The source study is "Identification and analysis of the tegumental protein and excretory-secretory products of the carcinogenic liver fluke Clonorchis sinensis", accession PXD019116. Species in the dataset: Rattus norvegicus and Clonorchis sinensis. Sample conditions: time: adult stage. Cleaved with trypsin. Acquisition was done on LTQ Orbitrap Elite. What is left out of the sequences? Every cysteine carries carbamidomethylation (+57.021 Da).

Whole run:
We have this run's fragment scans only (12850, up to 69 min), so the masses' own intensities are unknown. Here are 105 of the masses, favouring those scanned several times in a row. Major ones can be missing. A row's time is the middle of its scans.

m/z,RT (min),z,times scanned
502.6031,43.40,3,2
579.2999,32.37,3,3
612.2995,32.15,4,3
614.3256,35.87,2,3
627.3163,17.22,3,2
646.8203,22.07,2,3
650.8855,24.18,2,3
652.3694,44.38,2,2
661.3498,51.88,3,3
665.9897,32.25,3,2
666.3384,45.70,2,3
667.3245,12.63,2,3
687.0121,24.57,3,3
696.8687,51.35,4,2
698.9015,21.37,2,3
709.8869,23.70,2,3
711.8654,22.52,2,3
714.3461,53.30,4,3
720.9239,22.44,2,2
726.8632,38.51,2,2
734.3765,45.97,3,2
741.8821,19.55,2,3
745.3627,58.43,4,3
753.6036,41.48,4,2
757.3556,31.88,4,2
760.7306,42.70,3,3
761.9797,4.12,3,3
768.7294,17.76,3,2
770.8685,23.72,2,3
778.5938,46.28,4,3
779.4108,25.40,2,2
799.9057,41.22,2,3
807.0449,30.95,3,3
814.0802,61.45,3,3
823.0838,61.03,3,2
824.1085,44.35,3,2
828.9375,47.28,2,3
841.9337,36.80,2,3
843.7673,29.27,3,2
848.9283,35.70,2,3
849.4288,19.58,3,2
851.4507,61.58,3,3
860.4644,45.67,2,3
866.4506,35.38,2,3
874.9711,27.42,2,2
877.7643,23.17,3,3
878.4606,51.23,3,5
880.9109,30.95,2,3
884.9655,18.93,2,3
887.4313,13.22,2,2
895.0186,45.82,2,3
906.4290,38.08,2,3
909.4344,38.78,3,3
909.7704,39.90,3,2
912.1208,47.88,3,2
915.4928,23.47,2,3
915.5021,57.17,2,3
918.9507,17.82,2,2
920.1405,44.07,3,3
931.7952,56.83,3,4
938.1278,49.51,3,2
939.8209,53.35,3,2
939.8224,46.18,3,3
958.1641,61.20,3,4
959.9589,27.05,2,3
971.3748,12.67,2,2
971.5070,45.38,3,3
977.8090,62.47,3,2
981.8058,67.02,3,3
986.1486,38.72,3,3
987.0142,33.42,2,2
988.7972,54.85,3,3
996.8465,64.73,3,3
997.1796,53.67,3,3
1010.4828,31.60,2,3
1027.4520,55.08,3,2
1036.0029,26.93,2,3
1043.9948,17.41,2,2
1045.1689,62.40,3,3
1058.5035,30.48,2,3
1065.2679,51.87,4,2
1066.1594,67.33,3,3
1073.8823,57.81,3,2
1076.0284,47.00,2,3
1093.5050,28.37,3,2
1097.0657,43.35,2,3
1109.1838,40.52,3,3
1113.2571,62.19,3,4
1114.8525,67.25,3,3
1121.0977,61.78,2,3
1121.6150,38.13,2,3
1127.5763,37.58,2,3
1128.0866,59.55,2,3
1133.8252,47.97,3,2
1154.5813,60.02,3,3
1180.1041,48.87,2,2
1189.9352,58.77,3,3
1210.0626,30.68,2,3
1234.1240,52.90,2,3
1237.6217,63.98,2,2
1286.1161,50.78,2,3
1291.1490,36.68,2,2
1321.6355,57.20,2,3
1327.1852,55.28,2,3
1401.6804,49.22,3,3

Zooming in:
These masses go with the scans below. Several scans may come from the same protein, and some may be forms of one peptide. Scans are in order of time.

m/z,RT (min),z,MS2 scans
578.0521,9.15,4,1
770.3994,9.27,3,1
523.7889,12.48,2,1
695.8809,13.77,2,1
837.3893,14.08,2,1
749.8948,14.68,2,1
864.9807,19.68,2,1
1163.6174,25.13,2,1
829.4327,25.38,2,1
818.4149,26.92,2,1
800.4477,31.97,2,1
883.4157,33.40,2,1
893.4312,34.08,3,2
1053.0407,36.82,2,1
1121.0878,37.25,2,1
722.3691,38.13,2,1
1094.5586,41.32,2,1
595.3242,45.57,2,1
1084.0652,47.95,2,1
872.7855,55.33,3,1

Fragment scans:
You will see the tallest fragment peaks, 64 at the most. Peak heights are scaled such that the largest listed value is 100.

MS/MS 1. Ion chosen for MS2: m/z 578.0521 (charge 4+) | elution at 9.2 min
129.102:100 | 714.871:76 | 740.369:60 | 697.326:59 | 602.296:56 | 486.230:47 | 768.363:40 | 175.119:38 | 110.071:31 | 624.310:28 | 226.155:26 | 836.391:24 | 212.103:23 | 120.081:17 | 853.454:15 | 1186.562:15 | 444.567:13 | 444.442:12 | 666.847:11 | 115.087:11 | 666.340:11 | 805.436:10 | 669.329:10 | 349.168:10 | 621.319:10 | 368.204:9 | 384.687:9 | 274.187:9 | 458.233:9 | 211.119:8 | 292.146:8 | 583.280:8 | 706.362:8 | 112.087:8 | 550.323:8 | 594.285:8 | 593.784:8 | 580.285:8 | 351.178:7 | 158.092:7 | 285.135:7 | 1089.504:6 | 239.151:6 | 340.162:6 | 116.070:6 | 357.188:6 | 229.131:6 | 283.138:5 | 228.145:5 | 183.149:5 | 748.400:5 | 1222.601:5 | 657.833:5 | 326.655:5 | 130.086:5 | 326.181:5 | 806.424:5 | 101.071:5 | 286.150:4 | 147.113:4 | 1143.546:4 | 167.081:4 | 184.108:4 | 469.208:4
Sequence: AREEPNALPKPNRPDSSFQR [confident, 99%]
Protein: Otoferlin, variant 2 (CSKR_109008, A0A8T1MVC1)
Peak assignments:
714.871,y12^2
740.369,a7
697.326,b6
602.296,y10^2
486.230,b4
768.363,b7
175.119,y1
624.310,y5
226.155,internal PK
836.391,y7
212.103,internal PN
120.081,immonium F
1186.562,y10-NH3
444.567,y11^3
666.847,y11^2 isotope
666.340,y11^2
669.329,a6
349.168,b6^2
368.204,internal PNR
384.687,b7^2
458.233,a4
211.119,b2-NH3
292.146,b5^2
583.280,b5
706.362,y12-NH3^2
112.087,immonium R-NH3
594.285,y10-NH3^2 isotope
593.784,y10-NH3^2
580.285,internal PNRPD
158.092,y1-NH3
1089.504,y9-NH3
340.162,b3-NH3
357.188,b3
283.138,b5-H2O^2
228.145,b2
657.833,y11-NH3^2
101.071,immonium Q
286.150,y2-NH3
184.108,internal PN-CO
469.208,b4-NH3

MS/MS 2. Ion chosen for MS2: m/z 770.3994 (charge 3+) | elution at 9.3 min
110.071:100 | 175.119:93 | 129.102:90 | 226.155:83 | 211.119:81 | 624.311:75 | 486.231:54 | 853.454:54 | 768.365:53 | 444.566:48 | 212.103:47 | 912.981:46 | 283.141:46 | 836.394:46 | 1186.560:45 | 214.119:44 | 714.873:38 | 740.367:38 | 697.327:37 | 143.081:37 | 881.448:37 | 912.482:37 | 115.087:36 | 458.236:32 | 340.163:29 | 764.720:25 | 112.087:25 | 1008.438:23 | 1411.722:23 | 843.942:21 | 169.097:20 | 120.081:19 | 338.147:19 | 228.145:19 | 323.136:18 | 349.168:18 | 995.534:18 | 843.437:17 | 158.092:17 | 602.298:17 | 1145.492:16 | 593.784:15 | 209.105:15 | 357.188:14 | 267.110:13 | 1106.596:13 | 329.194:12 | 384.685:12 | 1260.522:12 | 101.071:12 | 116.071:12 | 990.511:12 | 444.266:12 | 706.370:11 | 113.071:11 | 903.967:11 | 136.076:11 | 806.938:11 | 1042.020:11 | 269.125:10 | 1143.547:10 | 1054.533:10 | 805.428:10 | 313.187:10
Same neutral mass as scan 1, at another charge and at about the same time. The peaks in common include scan 1's b6^2, b7, b7^2, y1, y5, y7, y10^2 and y12^2.
Sequence: AREEPNALPKPNRPDSSFQR [confident, 99%]
Protein: Otoferlin, variant 2 (CSKR_109008, A0A8T1MVC1)
Peak assignments:
175.119,y1
226.155,internal PK
211.119,b2-NH3
624.311,y5
486.231,b4
853.454,a8
768.365,b7
212.103,internal PN
912.981,y16^2 isotope
283.141,b5-H2O^2
836.394,y7
1186.560,y10-NH3
714.873,y12^2
740.367,a7
697.327,b6
881.448,b8
912.482,y16^2
458.236,a4
340.163,b3-NH3
764.720,precursor-NH3^3
112.087,immonium R-NH3
843.942,b15^2 isotope
120.081,immonium F
228.145,b2
349.168,b6^2
843.437,b15^2
158.092,y1-NH3
602.298,y10^2
593.784,y10-NH3^2
357.188,b3
1106.596,b10
329.194,a3
384.685,b7^2
101.071,immonium Q
903.967,y16-NH3^2
806.938,y14^2
Likely interfering peptide: AAAVAHEATMVNHGQCCVAGTR, charge 3, m/z 771.02; its peaks: b2 143.081, b3 214.119, b4 313.187, y9 1008.438, y10 1145.492

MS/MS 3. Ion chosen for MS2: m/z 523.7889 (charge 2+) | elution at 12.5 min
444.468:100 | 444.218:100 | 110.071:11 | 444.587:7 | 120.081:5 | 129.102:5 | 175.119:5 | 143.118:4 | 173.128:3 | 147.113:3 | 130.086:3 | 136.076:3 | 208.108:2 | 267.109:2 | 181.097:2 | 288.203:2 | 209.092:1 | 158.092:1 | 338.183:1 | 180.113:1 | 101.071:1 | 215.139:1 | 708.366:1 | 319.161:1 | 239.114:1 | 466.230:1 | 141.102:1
Sequence: QPIQYELR [probable, 90%]
Protein: Otoferlin, variant 2 (CSKR_109008, A0A8T1MVC1)
Peak assignments:
175.119,y1
136.076,immonium Y
208.108,b2-H2O
288.203,y2
209.092,b2-NH3
158.092,y1-NH3
101.071,a1
708.366,y5

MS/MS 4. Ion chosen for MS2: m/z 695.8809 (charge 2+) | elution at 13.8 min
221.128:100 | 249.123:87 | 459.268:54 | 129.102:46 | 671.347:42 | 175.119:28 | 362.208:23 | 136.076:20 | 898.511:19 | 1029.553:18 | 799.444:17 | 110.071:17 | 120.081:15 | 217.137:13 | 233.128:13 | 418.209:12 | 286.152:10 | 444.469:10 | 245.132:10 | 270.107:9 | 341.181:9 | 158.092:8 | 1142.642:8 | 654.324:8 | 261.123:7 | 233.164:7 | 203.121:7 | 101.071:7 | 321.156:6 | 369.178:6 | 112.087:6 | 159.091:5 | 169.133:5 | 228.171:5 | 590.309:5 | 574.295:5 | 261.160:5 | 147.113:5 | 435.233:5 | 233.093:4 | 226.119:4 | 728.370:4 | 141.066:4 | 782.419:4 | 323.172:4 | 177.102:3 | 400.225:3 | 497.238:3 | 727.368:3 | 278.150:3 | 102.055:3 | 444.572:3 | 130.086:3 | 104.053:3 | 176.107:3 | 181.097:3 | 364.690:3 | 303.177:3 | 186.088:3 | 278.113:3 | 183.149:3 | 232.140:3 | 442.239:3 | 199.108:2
Sequence: TFIMVKPDGVQR [confident, 99%]
Protein: Nucleoside diphosphate kinase (CSKR_113147, A0A8T1N0V3)
Peak assignments:
221.128,a2
249.123,b2
459.268,y4
671.347,y6
175.119,y1
362.208,b3
898.511,y8
1029.553,y9
799.444,y7
120.081,immonium F
217.137,internal IM-CO
286.152,y2-NH3
245.132,internal IM
270.107,internal PDG
341.181,internal KPD
158.092,y1-NH3
1142.642,y10
654.324,y6-NH3
233.164,internal FI-CO
101.071,immonium Q
369.178,internal PDGV
112.087,immonium R-NH3
228.171,internal VK
574.295,y5
261.160,internal FI
782.419,y7-NH3
400.225,y7^2
497.238,internal PDGVQ
104.053,immonium M
303.177,y2
442.239,y4-NH3

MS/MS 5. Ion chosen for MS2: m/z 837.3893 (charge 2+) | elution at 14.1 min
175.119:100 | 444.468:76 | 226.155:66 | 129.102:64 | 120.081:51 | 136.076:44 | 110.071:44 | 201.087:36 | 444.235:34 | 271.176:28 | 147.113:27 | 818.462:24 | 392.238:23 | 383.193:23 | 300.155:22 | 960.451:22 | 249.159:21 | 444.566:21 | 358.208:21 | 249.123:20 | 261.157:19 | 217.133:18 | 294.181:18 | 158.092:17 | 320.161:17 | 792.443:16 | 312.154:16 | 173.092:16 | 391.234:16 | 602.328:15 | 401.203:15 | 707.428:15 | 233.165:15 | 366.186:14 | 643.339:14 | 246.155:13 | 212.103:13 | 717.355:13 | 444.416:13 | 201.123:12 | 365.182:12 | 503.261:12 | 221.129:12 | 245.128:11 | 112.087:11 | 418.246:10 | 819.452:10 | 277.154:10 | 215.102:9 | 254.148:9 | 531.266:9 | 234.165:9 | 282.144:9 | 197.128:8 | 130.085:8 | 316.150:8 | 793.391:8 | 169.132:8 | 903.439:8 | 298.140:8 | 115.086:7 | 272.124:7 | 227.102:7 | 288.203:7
Sequence: YLADNHGWDVQEAR [confident, 99%]
Protein: Elongation factor 2 (CLF_109644, H2KSL0)
Peak assignments:
175.119,y1
136.076,immonium Y
110.071,immonium H
300.155,internal LAD
960.451,y8
249.159,a2
158.092,y1-NH3
602.328,y5
246.155,y2
717.355,y6
503.261,y4
112.087,immonium R-NH3
277.154,b2
903.439,y7

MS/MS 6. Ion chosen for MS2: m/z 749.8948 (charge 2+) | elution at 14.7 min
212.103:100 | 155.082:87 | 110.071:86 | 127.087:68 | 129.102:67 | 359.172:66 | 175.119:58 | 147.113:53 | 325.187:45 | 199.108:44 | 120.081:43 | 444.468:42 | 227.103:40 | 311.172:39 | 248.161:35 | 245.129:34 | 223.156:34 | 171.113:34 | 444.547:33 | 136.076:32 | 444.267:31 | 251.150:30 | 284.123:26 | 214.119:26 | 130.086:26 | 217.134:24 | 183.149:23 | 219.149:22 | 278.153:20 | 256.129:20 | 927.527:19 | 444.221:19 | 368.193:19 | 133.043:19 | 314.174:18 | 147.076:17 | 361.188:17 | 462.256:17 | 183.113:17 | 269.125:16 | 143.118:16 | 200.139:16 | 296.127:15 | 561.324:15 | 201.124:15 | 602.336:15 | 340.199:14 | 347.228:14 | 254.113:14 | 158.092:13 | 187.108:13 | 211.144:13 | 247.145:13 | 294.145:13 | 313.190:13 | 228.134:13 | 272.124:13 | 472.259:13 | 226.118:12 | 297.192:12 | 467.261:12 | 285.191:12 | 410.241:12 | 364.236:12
Sequence: GPESTGPNVVVDVTK [confident, 99%]
Protein: Elongation factor 2 (CLF_109644, H2KSL0)
Peak assignments:
155.082,b2
127.087,a2
129.102,y1-H2O
147.113,y1
311.172,internal PNV
248.161,y2
284.123,b3
130.086,y1-NH3
256.129,a3
368.193,internal GPNV
462.256,y4
269.125,internal GPN
561.324,y5
347.228,y3
410.241,internal PNVV

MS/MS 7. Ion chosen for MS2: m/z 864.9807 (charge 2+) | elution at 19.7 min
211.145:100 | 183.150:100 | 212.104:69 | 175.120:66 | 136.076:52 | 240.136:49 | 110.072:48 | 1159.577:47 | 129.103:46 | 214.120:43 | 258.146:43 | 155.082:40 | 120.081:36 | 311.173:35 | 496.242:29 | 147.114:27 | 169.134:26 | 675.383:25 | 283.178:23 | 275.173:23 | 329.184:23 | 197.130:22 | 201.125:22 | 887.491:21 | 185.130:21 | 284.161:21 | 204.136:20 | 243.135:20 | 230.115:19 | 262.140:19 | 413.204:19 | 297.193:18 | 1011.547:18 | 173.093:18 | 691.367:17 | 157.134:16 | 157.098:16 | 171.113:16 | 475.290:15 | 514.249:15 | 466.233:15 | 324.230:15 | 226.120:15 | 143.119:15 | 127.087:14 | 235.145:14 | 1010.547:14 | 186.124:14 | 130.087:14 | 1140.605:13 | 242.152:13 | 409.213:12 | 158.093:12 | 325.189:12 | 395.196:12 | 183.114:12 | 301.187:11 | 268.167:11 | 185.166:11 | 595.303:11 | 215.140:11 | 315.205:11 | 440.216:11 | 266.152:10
Sequence: VGTAIEVATPVSETVAGK [confident, 99%]
Protein: Otoferlin, variant 2 (CSKR_109008, A0A8T1MVC1)
Peak assignments:
212.104,internal GTA-H2O
240.136,b3-H2O
129.103,a2
258.146,b3
311.173,b4-H2O
147.114,y1
275.173,y3
329.184,b4
887.491,y9
284.161,internal PVS
204.136,y2
230.115,internal GTA
413.204,internal PVSE
691.367,y7
157.098,b2
475.290,y5
186.124,y2-H2O
130.087,y1-NH3
301.187,a4
266.152,internal PVS-H2O

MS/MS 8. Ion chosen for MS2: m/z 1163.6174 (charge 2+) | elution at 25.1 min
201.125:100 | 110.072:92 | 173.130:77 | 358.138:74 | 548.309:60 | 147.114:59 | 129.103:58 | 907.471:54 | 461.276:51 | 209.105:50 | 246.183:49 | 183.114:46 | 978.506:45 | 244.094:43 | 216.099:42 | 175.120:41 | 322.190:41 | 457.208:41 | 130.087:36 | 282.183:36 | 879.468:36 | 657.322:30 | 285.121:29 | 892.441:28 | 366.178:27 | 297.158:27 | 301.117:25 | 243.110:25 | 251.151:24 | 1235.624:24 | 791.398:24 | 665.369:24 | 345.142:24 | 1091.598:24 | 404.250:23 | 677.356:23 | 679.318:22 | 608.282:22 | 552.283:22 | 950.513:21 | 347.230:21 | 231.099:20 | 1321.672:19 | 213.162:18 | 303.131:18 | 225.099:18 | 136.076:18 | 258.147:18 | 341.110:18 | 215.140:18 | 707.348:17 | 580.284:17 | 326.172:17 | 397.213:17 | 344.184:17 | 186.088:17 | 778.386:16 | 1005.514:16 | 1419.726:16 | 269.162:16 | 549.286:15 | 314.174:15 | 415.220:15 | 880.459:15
Sequence: VTVGGQDLHAITEITNESGGTVK [confident, 99%]
Protein: Otoferlin, variant 2 (CSKR_109008, A0A8T1MVC1)
Peak assignments:
201.125,b2
110.072,immonium H
173.130,a2
358.138,internal GGQD
548.309,y6
147.114,y1
129.103,y1-H2O
907.471,b9
461.276,y5
209.105,internal HA
246.183,y2
183.114,b2-H2O
978.506,b10
244.094,internal QD
216.099,internal TN
322.190,internal LHA
130.087,y1-NH3
282.183,b3-H2O
879.468,a9
657.322,b7
892.441,y9
366.178,internal DLH
301.117,internal GQD
243.110,internal GGQ
251.151,internal LH
1235.624,y12
791.398,y8
345.142,internal TNE
1091.598,b11
404.250,y4
677.356,y7
950.513,a10
347.230,y3
231.099,internal TE
1321.672,b13
303.131,internal SGGT
258.147,internal TVG
215.140,internal IT
326.172,internal ITE-H2O
344.184,internal ITE
186.088,internal GQ
1005.514,y10
1419.726,y14
415.220,internal AITE

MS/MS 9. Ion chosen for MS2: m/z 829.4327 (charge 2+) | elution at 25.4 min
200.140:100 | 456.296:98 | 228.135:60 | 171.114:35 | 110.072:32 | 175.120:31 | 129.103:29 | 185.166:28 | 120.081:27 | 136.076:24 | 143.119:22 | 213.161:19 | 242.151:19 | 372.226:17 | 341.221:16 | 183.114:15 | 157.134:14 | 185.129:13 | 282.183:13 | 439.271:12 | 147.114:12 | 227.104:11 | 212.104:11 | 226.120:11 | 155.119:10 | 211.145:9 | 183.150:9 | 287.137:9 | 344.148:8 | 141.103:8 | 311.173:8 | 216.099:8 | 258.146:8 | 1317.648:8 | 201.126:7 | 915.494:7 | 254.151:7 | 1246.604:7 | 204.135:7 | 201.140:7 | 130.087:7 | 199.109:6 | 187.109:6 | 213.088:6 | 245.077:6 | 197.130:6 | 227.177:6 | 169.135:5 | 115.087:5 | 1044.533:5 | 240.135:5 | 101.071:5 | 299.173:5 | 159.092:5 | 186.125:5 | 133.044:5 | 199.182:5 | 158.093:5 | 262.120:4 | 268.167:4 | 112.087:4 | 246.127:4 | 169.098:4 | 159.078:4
Sequence: NLIASDESGLSDPLAR [probable, 90%]
Protein: Otoferlin, variant 2 (CSKR_109008, A0A8T1MVC1)
Peak assignments:
200.140,a2
456.296,y4
228.135,b2
175.120,y1
341.221,b3
282.183,internal PLA
439.271,y4-NH3
258.146,internal SGL
1317.648,y13
915.494,y9
1246.604,y12
1044.533,y10
240.135,internal SGL-H2O
158.093,y1-NH3
112.087,immonium R-NH3

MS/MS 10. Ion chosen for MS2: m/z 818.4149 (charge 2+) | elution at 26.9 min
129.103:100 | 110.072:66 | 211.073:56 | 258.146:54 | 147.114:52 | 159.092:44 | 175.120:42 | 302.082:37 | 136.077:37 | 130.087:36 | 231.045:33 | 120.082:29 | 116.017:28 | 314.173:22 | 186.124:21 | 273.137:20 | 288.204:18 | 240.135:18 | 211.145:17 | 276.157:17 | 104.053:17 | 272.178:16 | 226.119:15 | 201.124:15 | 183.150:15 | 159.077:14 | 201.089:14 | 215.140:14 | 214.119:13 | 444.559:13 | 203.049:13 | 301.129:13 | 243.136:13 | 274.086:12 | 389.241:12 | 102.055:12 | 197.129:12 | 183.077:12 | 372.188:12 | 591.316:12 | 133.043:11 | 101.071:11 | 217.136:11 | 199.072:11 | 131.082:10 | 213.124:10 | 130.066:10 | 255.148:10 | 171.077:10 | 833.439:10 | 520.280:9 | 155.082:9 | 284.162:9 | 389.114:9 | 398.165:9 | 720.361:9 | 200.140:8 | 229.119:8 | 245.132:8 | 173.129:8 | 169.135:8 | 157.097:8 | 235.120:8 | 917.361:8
Sequence: no confident match

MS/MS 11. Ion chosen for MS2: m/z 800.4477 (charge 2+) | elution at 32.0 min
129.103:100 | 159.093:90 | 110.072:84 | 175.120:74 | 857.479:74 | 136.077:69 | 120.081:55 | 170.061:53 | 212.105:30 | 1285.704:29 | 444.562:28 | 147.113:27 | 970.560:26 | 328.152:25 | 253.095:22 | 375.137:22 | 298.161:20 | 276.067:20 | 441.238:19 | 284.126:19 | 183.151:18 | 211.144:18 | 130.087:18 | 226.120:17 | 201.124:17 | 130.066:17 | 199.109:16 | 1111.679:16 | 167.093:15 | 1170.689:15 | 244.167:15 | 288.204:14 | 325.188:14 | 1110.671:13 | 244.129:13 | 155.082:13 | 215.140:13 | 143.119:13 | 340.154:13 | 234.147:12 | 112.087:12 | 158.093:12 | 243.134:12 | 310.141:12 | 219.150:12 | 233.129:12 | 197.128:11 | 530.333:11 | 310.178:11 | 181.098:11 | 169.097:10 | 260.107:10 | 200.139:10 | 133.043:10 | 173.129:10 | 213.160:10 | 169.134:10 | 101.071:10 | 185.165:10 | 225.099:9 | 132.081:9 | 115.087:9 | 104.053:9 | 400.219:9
Sequence: WKDSLLPTEILER [confident, 99%]
Protein: Otoferlin, variant 2 (CSKR_109008, A0A8T1MVC1)
Peak assignments:
159.093,immonium W
175.120,y1
857.479,y7
1285.704,y11
970.560,y8
328.152,internal PTE
298.161,b2-NH3
441.238,internal LPTE
1170.689,y10
112.087,immonium R-NH3
158.093,y1-NH3
310.141,internal PTE-H2O
530.333,y4
400.219,y3-NH3

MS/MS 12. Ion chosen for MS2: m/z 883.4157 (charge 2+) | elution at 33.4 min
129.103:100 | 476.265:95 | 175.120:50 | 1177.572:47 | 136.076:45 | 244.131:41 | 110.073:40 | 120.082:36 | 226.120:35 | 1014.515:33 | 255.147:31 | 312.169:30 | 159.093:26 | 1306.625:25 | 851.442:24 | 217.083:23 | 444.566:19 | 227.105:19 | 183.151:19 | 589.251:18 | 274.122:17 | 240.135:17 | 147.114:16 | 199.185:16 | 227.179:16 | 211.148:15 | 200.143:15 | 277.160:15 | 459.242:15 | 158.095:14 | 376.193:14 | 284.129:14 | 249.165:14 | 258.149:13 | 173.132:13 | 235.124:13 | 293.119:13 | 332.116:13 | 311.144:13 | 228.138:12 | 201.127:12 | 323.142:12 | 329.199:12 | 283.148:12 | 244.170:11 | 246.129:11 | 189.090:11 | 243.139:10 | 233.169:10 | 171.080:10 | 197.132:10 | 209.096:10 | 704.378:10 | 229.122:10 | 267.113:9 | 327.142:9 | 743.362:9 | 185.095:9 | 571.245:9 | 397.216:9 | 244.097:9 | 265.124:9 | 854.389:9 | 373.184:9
Sequence: TDDKEYYFLDFGPR [confident, 99%]
Protein: Otoferlin, variant 2 (CSKR_109008, A0A8T1MVC1)
Peak assignments:
476.265,y4
175.120,y1
1177.572,y9
136.076,immonium Y
244.131,internal DK
120.082,immonium F
1014.515,y8
255.147,y2-NH3
312.169,y3-NH3
1306.625,y10
851.442,y7
217.083,b2
589.251,b5
459.242,y4-NH3
158.095,y1-NH3
332.116,b3
311.144,internal YF
329.199,y3
283.148,internal YF-CO
189.090,a2
704.378,y6
229.122,internal LD
571.245,b5-H2O

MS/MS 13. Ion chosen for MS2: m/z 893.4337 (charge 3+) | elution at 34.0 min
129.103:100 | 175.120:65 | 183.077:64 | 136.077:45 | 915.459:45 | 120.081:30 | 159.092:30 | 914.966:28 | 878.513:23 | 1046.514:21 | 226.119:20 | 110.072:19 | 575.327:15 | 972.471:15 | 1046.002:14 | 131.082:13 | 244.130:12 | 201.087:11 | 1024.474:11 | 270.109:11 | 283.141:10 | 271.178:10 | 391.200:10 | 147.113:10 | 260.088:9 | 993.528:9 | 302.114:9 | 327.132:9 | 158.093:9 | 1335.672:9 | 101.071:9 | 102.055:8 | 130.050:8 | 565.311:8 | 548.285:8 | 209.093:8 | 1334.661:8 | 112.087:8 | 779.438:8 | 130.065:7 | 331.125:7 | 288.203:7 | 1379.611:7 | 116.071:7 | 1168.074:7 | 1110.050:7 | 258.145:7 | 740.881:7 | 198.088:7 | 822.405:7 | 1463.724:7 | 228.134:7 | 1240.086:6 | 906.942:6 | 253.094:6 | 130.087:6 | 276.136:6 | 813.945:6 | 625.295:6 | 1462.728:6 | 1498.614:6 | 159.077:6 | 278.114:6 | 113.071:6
Sequence: [Acetyl]-SASGDKFDWYQSDRDVTINYLR [confident, 99%]
Protein: Suppressor of G2 allele of SKP1 (CSKR_105532, A0A8T1MCE0)
Peak assignments:
175.120,y1
183.077,b2-H2O
136.077,immonium Y
915.459,y14^2 isotope
120.081,immonium F
159.092,immonium W
914.966,y14^2
878.513,y7
575.327,y9^2
972.471,y15^2
1046.002,y16^2
131.082,internal AS-CO
244.130,internal DK
201.087,b2
270.109,b3-H2O
271.178,y2-NH3
391.200,internal DKF
260.088,internal SGD
993.528,y8
302.114,internal DW
327.132,b4-H2O
158.093,y1-NH3
1335.672,y11-NH3 isotope
101.071,immonium Q
102.055,a1
130.050,b1
565.311,y4
548.285,y4-NH3
1334.661,y11-NH3
112.087,immonium R-NH3
779.438,y6
331.125,internal QSD
288.203,y2
1110.050,y17^2
1463.724,y12-NH3 isotope
228.134,internal IN
1462.728,y12-NH3
159.077,internal AS
278.114,internal NY

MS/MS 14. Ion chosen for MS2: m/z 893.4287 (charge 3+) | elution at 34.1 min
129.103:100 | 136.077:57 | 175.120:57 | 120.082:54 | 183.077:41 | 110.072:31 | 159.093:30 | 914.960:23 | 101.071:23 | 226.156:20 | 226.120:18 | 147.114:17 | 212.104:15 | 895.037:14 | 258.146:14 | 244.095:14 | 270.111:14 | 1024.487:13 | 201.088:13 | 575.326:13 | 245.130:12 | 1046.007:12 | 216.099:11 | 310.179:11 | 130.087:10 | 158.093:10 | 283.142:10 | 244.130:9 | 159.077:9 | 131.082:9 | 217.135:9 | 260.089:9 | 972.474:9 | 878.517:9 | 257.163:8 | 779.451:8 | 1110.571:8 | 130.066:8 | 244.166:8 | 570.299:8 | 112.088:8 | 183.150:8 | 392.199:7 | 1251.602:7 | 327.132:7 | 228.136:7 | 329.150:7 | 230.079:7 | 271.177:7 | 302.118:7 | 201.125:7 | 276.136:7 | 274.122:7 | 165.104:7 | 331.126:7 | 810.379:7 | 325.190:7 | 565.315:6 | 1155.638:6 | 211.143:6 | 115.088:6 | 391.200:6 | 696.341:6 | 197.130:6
Same precursor as scan 13 and at about the same time. Shared peaks include that scan's y1, y4, y6, y7, y9^2, y14^2, y15^2 and y16^2.
Sequence: [Acetyl]-SASGDKFDWYQSDRDVTINYLR [probable, 90%]
Protein: Suppressor of G2 allele of SKP1 (CSKR_105532, A0A8T1MCE0)
Peak assignments:
136.077,immonium Y
175.120,y1
120.082,immonium F
183.077,b2-H2O
159.093,immonium W
914.960,y14^2
101.071,immonium Q
270.111,b3-H2O
201.088,b2
575.326,y9^2
1046.007,y16^2
216.099,internal ASG
158.093,y1-NH3
260.089,internal SGD
972.474,y15^2
878.517,y7
779.451,y6
112.088,immonium R-NH3
327.132,b4-H2O
271.177,y2-NH3
331.126,internal QSD
565.315,y4
391.200,internal DKF

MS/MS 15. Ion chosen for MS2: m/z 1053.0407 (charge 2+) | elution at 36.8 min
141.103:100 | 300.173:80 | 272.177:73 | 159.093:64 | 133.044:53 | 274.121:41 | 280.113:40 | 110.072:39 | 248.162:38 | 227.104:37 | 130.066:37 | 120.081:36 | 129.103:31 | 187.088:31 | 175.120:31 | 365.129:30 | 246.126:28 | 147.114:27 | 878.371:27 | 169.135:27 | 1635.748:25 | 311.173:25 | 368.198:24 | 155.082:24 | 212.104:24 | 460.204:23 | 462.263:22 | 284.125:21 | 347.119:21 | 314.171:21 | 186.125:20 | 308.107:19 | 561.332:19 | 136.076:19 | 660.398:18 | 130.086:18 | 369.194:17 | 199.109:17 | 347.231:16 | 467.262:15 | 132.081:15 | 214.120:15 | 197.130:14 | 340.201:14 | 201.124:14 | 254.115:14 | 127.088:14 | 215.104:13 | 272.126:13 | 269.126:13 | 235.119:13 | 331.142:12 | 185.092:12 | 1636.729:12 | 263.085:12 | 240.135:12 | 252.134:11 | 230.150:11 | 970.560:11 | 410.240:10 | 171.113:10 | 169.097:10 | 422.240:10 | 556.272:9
Relative to scan 6, the neutral mass is about 606.29 Da heavier. The peaks in common include scan 6's y1, y2, y3, y4 and y5.
Sequence: IWCFGPESTGPNVVVDVTK [confident, 99%]
Protein: Elongation factor 2 (CLF_109644, H2KSL0)
Peak assignments:
300.173,b2
272.177,a2
159.093,immonium W
133.044,immonium C(cam)
248.162,y2
120.081,immonium F
129.103,y1-H2O
365.129,internal CFG
147.114,y1
311.173,internal PNV
368.198,internal GPNV
460.204,b3
462.263,y4
284.125,internal GPE
314.171,internal VVD
561.332,y5
660.398,y6
130.086,y1-NH3
347.231,y3
269.126,internal GPN
230.150,y2-H2O
970.560,y9
410.240,internal PNVV

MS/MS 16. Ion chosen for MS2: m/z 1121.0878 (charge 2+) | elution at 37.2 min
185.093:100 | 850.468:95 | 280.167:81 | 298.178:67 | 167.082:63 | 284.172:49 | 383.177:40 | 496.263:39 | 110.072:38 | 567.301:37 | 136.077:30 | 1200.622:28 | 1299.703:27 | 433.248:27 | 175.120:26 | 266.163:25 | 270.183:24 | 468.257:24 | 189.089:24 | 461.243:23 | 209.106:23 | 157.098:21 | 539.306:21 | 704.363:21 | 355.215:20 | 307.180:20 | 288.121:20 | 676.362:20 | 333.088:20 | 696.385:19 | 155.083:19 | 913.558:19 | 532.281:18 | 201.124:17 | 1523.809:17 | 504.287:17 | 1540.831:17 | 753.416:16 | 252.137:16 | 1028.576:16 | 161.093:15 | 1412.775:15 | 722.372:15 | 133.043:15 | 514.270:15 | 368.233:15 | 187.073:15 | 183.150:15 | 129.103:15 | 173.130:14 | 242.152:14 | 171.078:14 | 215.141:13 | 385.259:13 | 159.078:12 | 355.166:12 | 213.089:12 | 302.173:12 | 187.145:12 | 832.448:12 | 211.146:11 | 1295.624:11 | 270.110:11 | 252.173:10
Sequence: unassigned

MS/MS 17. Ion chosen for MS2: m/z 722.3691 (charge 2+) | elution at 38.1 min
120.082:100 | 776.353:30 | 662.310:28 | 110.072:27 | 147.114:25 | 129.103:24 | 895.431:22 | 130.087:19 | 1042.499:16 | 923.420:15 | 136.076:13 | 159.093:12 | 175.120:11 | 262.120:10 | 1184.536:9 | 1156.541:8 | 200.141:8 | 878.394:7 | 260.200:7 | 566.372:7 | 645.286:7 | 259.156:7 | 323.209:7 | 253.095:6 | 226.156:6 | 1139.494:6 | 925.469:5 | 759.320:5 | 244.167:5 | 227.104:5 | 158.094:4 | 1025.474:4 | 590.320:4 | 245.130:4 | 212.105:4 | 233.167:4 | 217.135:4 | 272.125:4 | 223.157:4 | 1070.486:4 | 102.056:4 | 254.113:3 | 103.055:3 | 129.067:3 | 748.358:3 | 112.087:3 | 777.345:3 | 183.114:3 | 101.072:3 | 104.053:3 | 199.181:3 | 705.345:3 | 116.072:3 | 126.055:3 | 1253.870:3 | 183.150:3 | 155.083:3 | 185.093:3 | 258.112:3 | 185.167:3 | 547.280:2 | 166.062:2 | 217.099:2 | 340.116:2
Sequence: RFWGDNFFNIK [confident, 99%]
Protein: Elongation factor 2 (CLF_109644, H2KSL0)
Peak assignments:
120.082,immonium F
776.353,b6
662.310,b5
147.114,y1
129.103,y1-H2O
895.431,a7
130.087,y1-NH3
1042.499,a8
923.420,b7
159.093,immonium W
262.120,internal NF
1184.536,b9
1156.541,a9
260.200,y2
645.286,b5-NH3
759.320,b6-NH3
1070.486,b8
748.358,a6
112.087,immonium R-NH3
547.280,b4

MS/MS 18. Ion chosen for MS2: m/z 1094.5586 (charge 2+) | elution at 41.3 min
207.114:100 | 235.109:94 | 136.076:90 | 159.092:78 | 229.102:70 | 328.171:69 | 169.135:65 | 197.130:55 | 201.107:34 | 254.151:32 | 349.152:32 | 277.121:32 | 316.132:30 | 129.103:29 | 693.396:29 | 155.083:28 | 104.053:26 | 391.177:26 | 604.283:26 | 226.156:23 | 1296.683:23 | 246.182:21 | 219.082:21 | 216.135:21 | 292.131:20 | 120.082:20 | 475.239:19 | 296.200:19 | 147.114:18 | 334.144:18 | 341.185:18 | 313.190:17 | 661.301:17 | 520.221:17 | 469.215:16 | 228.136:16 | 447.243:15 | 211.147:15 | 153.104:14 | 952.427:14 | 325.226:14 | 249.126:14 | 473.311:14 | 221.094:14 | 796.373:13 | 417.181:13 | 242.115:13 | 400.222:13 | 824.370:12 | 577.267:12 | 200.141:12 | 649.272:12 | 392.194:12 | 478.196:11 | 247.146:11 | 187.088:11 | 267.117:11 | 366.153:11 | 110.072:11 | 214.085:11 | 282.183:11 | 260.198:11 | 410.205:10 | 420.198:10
Sequence: AYMSSGPVVPMVFEGYQVVK [likely, 65%]; something else [unlikely, 35%]
Protein: Nucleoside diphosphate kinase (CSKR_113147, A0A8T1N0V3), if the peptide is right
Peak assignments:
207.114,a2
235.109,b2
136.076,immonium Y
328.171,internal VPM
254.151,internal GPV
349.152,internal GYQ
316.132,internal FEG-H2O
129.103,y1-H2O
693.396,y6
104.053,immonium M
604.283,internal PMVFE
1296.683,y11
246.182,y2
120.082,immonium F
475.239,internal PMVF
296.200,internal PVV
147.114,y1
334.144,internal FEG
341.185,internal SGPV
661.301,internal PMVFEG
473.311,y4
242.115,internal SGP
478.196,internal EGYQ
366.153,b3

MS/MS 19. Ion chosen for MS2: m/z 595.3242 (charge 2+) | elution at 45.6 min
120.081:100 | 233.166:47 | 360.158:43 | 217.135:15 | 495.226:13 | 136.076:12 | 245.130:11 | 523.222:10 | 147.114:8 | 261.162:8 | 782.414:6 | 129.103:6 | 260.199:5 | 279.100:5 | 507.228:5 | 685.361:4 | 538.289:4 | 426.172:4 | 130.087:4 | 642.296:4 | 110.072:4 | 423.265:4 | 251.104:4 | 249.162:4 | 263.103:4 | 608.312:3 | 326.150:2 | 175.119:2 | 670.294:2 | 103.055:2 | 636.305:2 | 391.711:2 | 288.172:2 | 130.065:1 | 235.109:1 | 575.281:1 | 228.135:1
Sequence: FIFPFDYIK [confident, 99%]
Protein: Otoferlin, variant 2 (CSKR_109008, A0A8T1MVC1)
Peak assignments:
120.081,immonium F
233.166,a2
360.158,internal PFD
217.135,internal FP-CO
136.076,immonium Y
245.130,internal FP
523.222,internal PFDY
147.114,y1
261.162,b2
782.414,y6
129.103,y1-H2O
260.199,y2
279.100,internal DY
507.228,internal FPFD
685.361,y5
538.289,y4
426.172,internal FDY
130.087,y1-NH3
423.265,y3
251.104,internal DY-CO
263.103,internal FD
636.305,internal PFDYI
391.711,y6^2
235.109,internal FD-CO

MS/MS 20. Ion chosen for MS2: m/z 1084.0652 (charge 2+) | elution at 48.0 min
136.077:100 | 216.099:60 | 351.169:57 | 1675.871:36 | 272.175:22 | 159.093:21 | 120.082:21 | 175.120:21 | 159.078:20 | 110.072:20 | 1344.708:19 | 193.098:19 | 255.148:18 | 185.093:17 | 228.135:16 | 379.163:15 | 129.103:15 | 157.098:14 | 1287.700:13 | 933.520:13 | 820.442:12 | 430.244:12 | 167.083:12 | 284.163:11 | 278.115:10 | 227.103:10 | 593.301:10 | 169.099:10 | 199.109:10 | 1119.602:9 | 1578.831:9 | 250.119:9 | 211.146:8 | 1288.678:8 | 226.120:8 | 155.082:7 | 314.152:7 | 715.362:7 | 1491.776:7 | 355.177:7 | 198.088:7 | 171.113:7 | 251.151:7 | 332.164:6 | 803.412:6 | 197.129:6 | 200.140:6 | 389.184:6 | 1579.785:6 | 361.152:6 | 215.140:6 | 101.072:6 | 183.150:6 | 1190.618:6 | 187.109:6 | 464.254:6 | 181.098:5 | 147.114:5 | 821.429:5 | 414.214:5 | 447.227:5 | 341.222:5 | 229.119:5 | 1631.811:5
Sequence: TGGYLPSFGPAWINLYGTPR [confident, 99%]
Protein: Otoferlin, variant 2 (CSKR_109008, A0A8T1MVC1)
Peak assignments:
136.077,immonium Y
216.099,b3
351.169,a4
1675.871,y15
272.175,y2
159.093,immonium W
120.082,immonium F
175.120,y1
159.078,b2
1344.708,y12
255.148,y2-NH3
185.093,internal PS
228.135,internal IN
379.163,b4
157.098,internal PS-CO
1287.700,y11
933.520,y8
820.442,y7
430.244,y4
167.083,internal PS-H2O
278.115,internal GGY
593.301,y5
169.099,internal PA
199.109,internal TP
1119.602,y9
1578.831,y14
211.146,internal LP
226.120,internal GPA
155.082,internal GP
314.152,internal PSF-H2O
1491.776,y13
355.177,internal PAW
198.088,b3-H2O
171.113,internal TP-CO
332.164,internal PSF
803.412,y7-NH3
200.140,internal IN-CO
389.184,internal PSFG
361.152,b4-H2O
183.150,internal LP-CO
1190.618,y10
181.098,internal TP-H2O
414.214,internal WIN
341.222,internal INL

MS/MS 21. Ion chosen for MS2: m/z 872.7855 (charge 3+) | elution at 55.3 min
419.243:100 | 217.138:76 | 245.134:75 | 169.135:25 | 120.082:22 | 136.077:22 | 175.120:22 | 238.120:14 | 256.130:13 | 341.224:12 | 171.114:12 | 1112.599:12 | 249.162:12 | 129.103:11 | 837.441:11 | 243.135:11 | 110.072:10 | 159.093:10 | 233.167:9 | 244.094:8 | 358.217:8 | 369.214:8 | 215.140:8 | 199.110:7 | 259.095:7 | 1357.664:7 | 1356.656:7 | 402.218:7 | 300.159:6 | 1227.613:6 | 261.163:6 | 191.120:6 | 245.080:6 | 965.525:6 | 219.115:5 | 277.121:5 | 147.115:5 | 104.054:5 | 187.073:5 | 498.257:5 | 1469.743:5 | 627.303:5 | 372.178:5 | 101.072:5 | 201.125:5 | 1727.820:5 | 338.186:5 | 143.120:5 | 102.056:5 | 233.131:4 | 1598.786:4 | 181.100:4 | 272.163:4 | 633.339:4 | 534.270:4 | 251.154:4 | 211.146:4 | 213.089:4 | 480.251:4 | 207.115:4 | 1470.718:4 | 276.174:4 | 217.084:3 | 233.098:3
Sequence: IMIYPTGLEEIEDFKGFVDPFR [confident, 99%]
Protein: Otoferlin, variant 2 (CSKR_109008, A0A8T1MVC1)
Peak assignments:
419.243,y3
217.138,a2
245.134,b2
120.082,immonium F
136.077,immonium Y
175.120,y1
238.120,internal PTG-H2O
256.130,internal PTG
171.114,internal GL
1112.599,y9
837.441,y7
243.135,internal LE
358.217,b3
369.214,internal PTGL
215.140,internal LE-CO
199.110,internal PT
259.095,internal EE
1357.664,y11 isotope
1356.656,y11
402.218,y3-NH3
300.159,internal GLE
1227.613,y10
245.080,internal ED
965.525,y8
104.054,immonium M
498.257,internal PTGLE
1469.743,y12
627.303,internal PTGLEE
372.178,internal LEE
1727.820,y14
143.120,internal GL-CO
102.056,immonium E
1598.786,y13
181.100,internal PT-H2O
272.163,internal TGL
633.339,y5
534.270,y4
213.089,internal DP
276.174,internal FK
217.084,internal ED-CO

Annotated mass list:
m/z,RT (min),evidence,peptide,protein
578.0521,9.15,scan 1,AREEPNALPKPNRPDSSFQR,"Otoferlin, variant 2 (A0A8T1MVC1)"
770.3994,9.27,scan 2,AREEPNALPKPNRPDSSFQR,"Otoferlin, variant 2 (A0A8T1MVC1)"
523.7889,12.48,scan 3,QPIQYELR,"Otoferlin, variant 2 (A0A8T1MVC1)"
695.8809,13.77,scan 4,TFIMVKPDGVQR,Nucleoside diphosphate kinase (A0A8T1N0V3)
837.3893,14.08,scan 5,YLADNHGWDVQEAR,Elongation factor 2 (H2KSL0)
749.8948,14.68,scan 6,GPESTGPNVVVDVTK,Elongation factor 2 (H2KSL0)
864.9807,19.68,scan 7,VGTAIEVATPVSETVAGK,"Otoferlin, variant 2 (A0A8T1MVC1)"
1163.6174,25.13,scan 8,VTVGGQDLHAITEITNESGGTVK,"Otoferlin, variant 2 (A0A8T1MVC1)"
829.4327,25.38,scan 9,NLIASDESGLSDPLAR,"Otoferlin, variant 2 (A0A8T1MVC1)"
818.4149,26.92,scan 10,unassigned,-
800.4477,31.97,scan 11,WKDSLLPTEILER,"Otoferlin, variant 2 (A0A8T1MVC1)"
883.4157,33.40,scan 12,TDDKEYYFLDFGPR,"Otoferlin, variant 2 (A0A8T1MVC1)"
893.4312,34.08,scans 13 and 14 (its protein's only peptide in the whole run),[Acetyl]-SASGDKFDWYQSDRDVTINYLR,Suppressor of G2 allele of SKP1 (A0A8T1MCE0) (rests on one peptide)
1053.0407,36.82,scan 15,IWCFGPESTGPNVVVDVTK,Elongation factor 2 (H2KSL0)
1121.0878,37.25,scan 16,unassigned,-
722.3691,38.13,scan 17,RFWGDNFFNIK,Elongation factor 2 (H2KSL0)
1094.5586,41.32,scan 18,AYMSSGPVVPMVFEGYQVVK (uncertain),"Nucleoside diphosphate kinase (A0A8T1N0V3), if the peptide is right"
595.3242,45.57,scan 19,FIFPFDYIK,"Otoferlin, variant 2 (A0A8T1MVC1)"
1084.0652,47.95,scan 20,TGGYLPSFGPAWINLYGTPR,"Otoferlin, variant 2 (A0A8T1MVC1)"
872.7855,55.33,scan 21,IMIYPTGLEEIEDFKGFVDPFR,"Otoferlin, variant 2 (A0A8T1MVC1)"

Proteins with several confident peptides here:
- Scans 1, 2, 3, 7, 8, 9, 11, 12, 19, 20 and 21: 10 peptides of Otoferlin, variant 2 (CSKR_109008, A0A8T1MVC1). These scans cover residues 487-506, 549-566, 644-657, 915-930, 1522-1543, 1717-1729, 1748-1770, 1839-1846, 1904-1912 and 2034-2053 of its 2109 residues.
- Scans 5, 6, 15 and 17: 4 peptides of Elongation factor 2 (CLF_109644, H2KSL0). These scans cover residues 259-269, 631-644 and 646-664 of its 855 residues.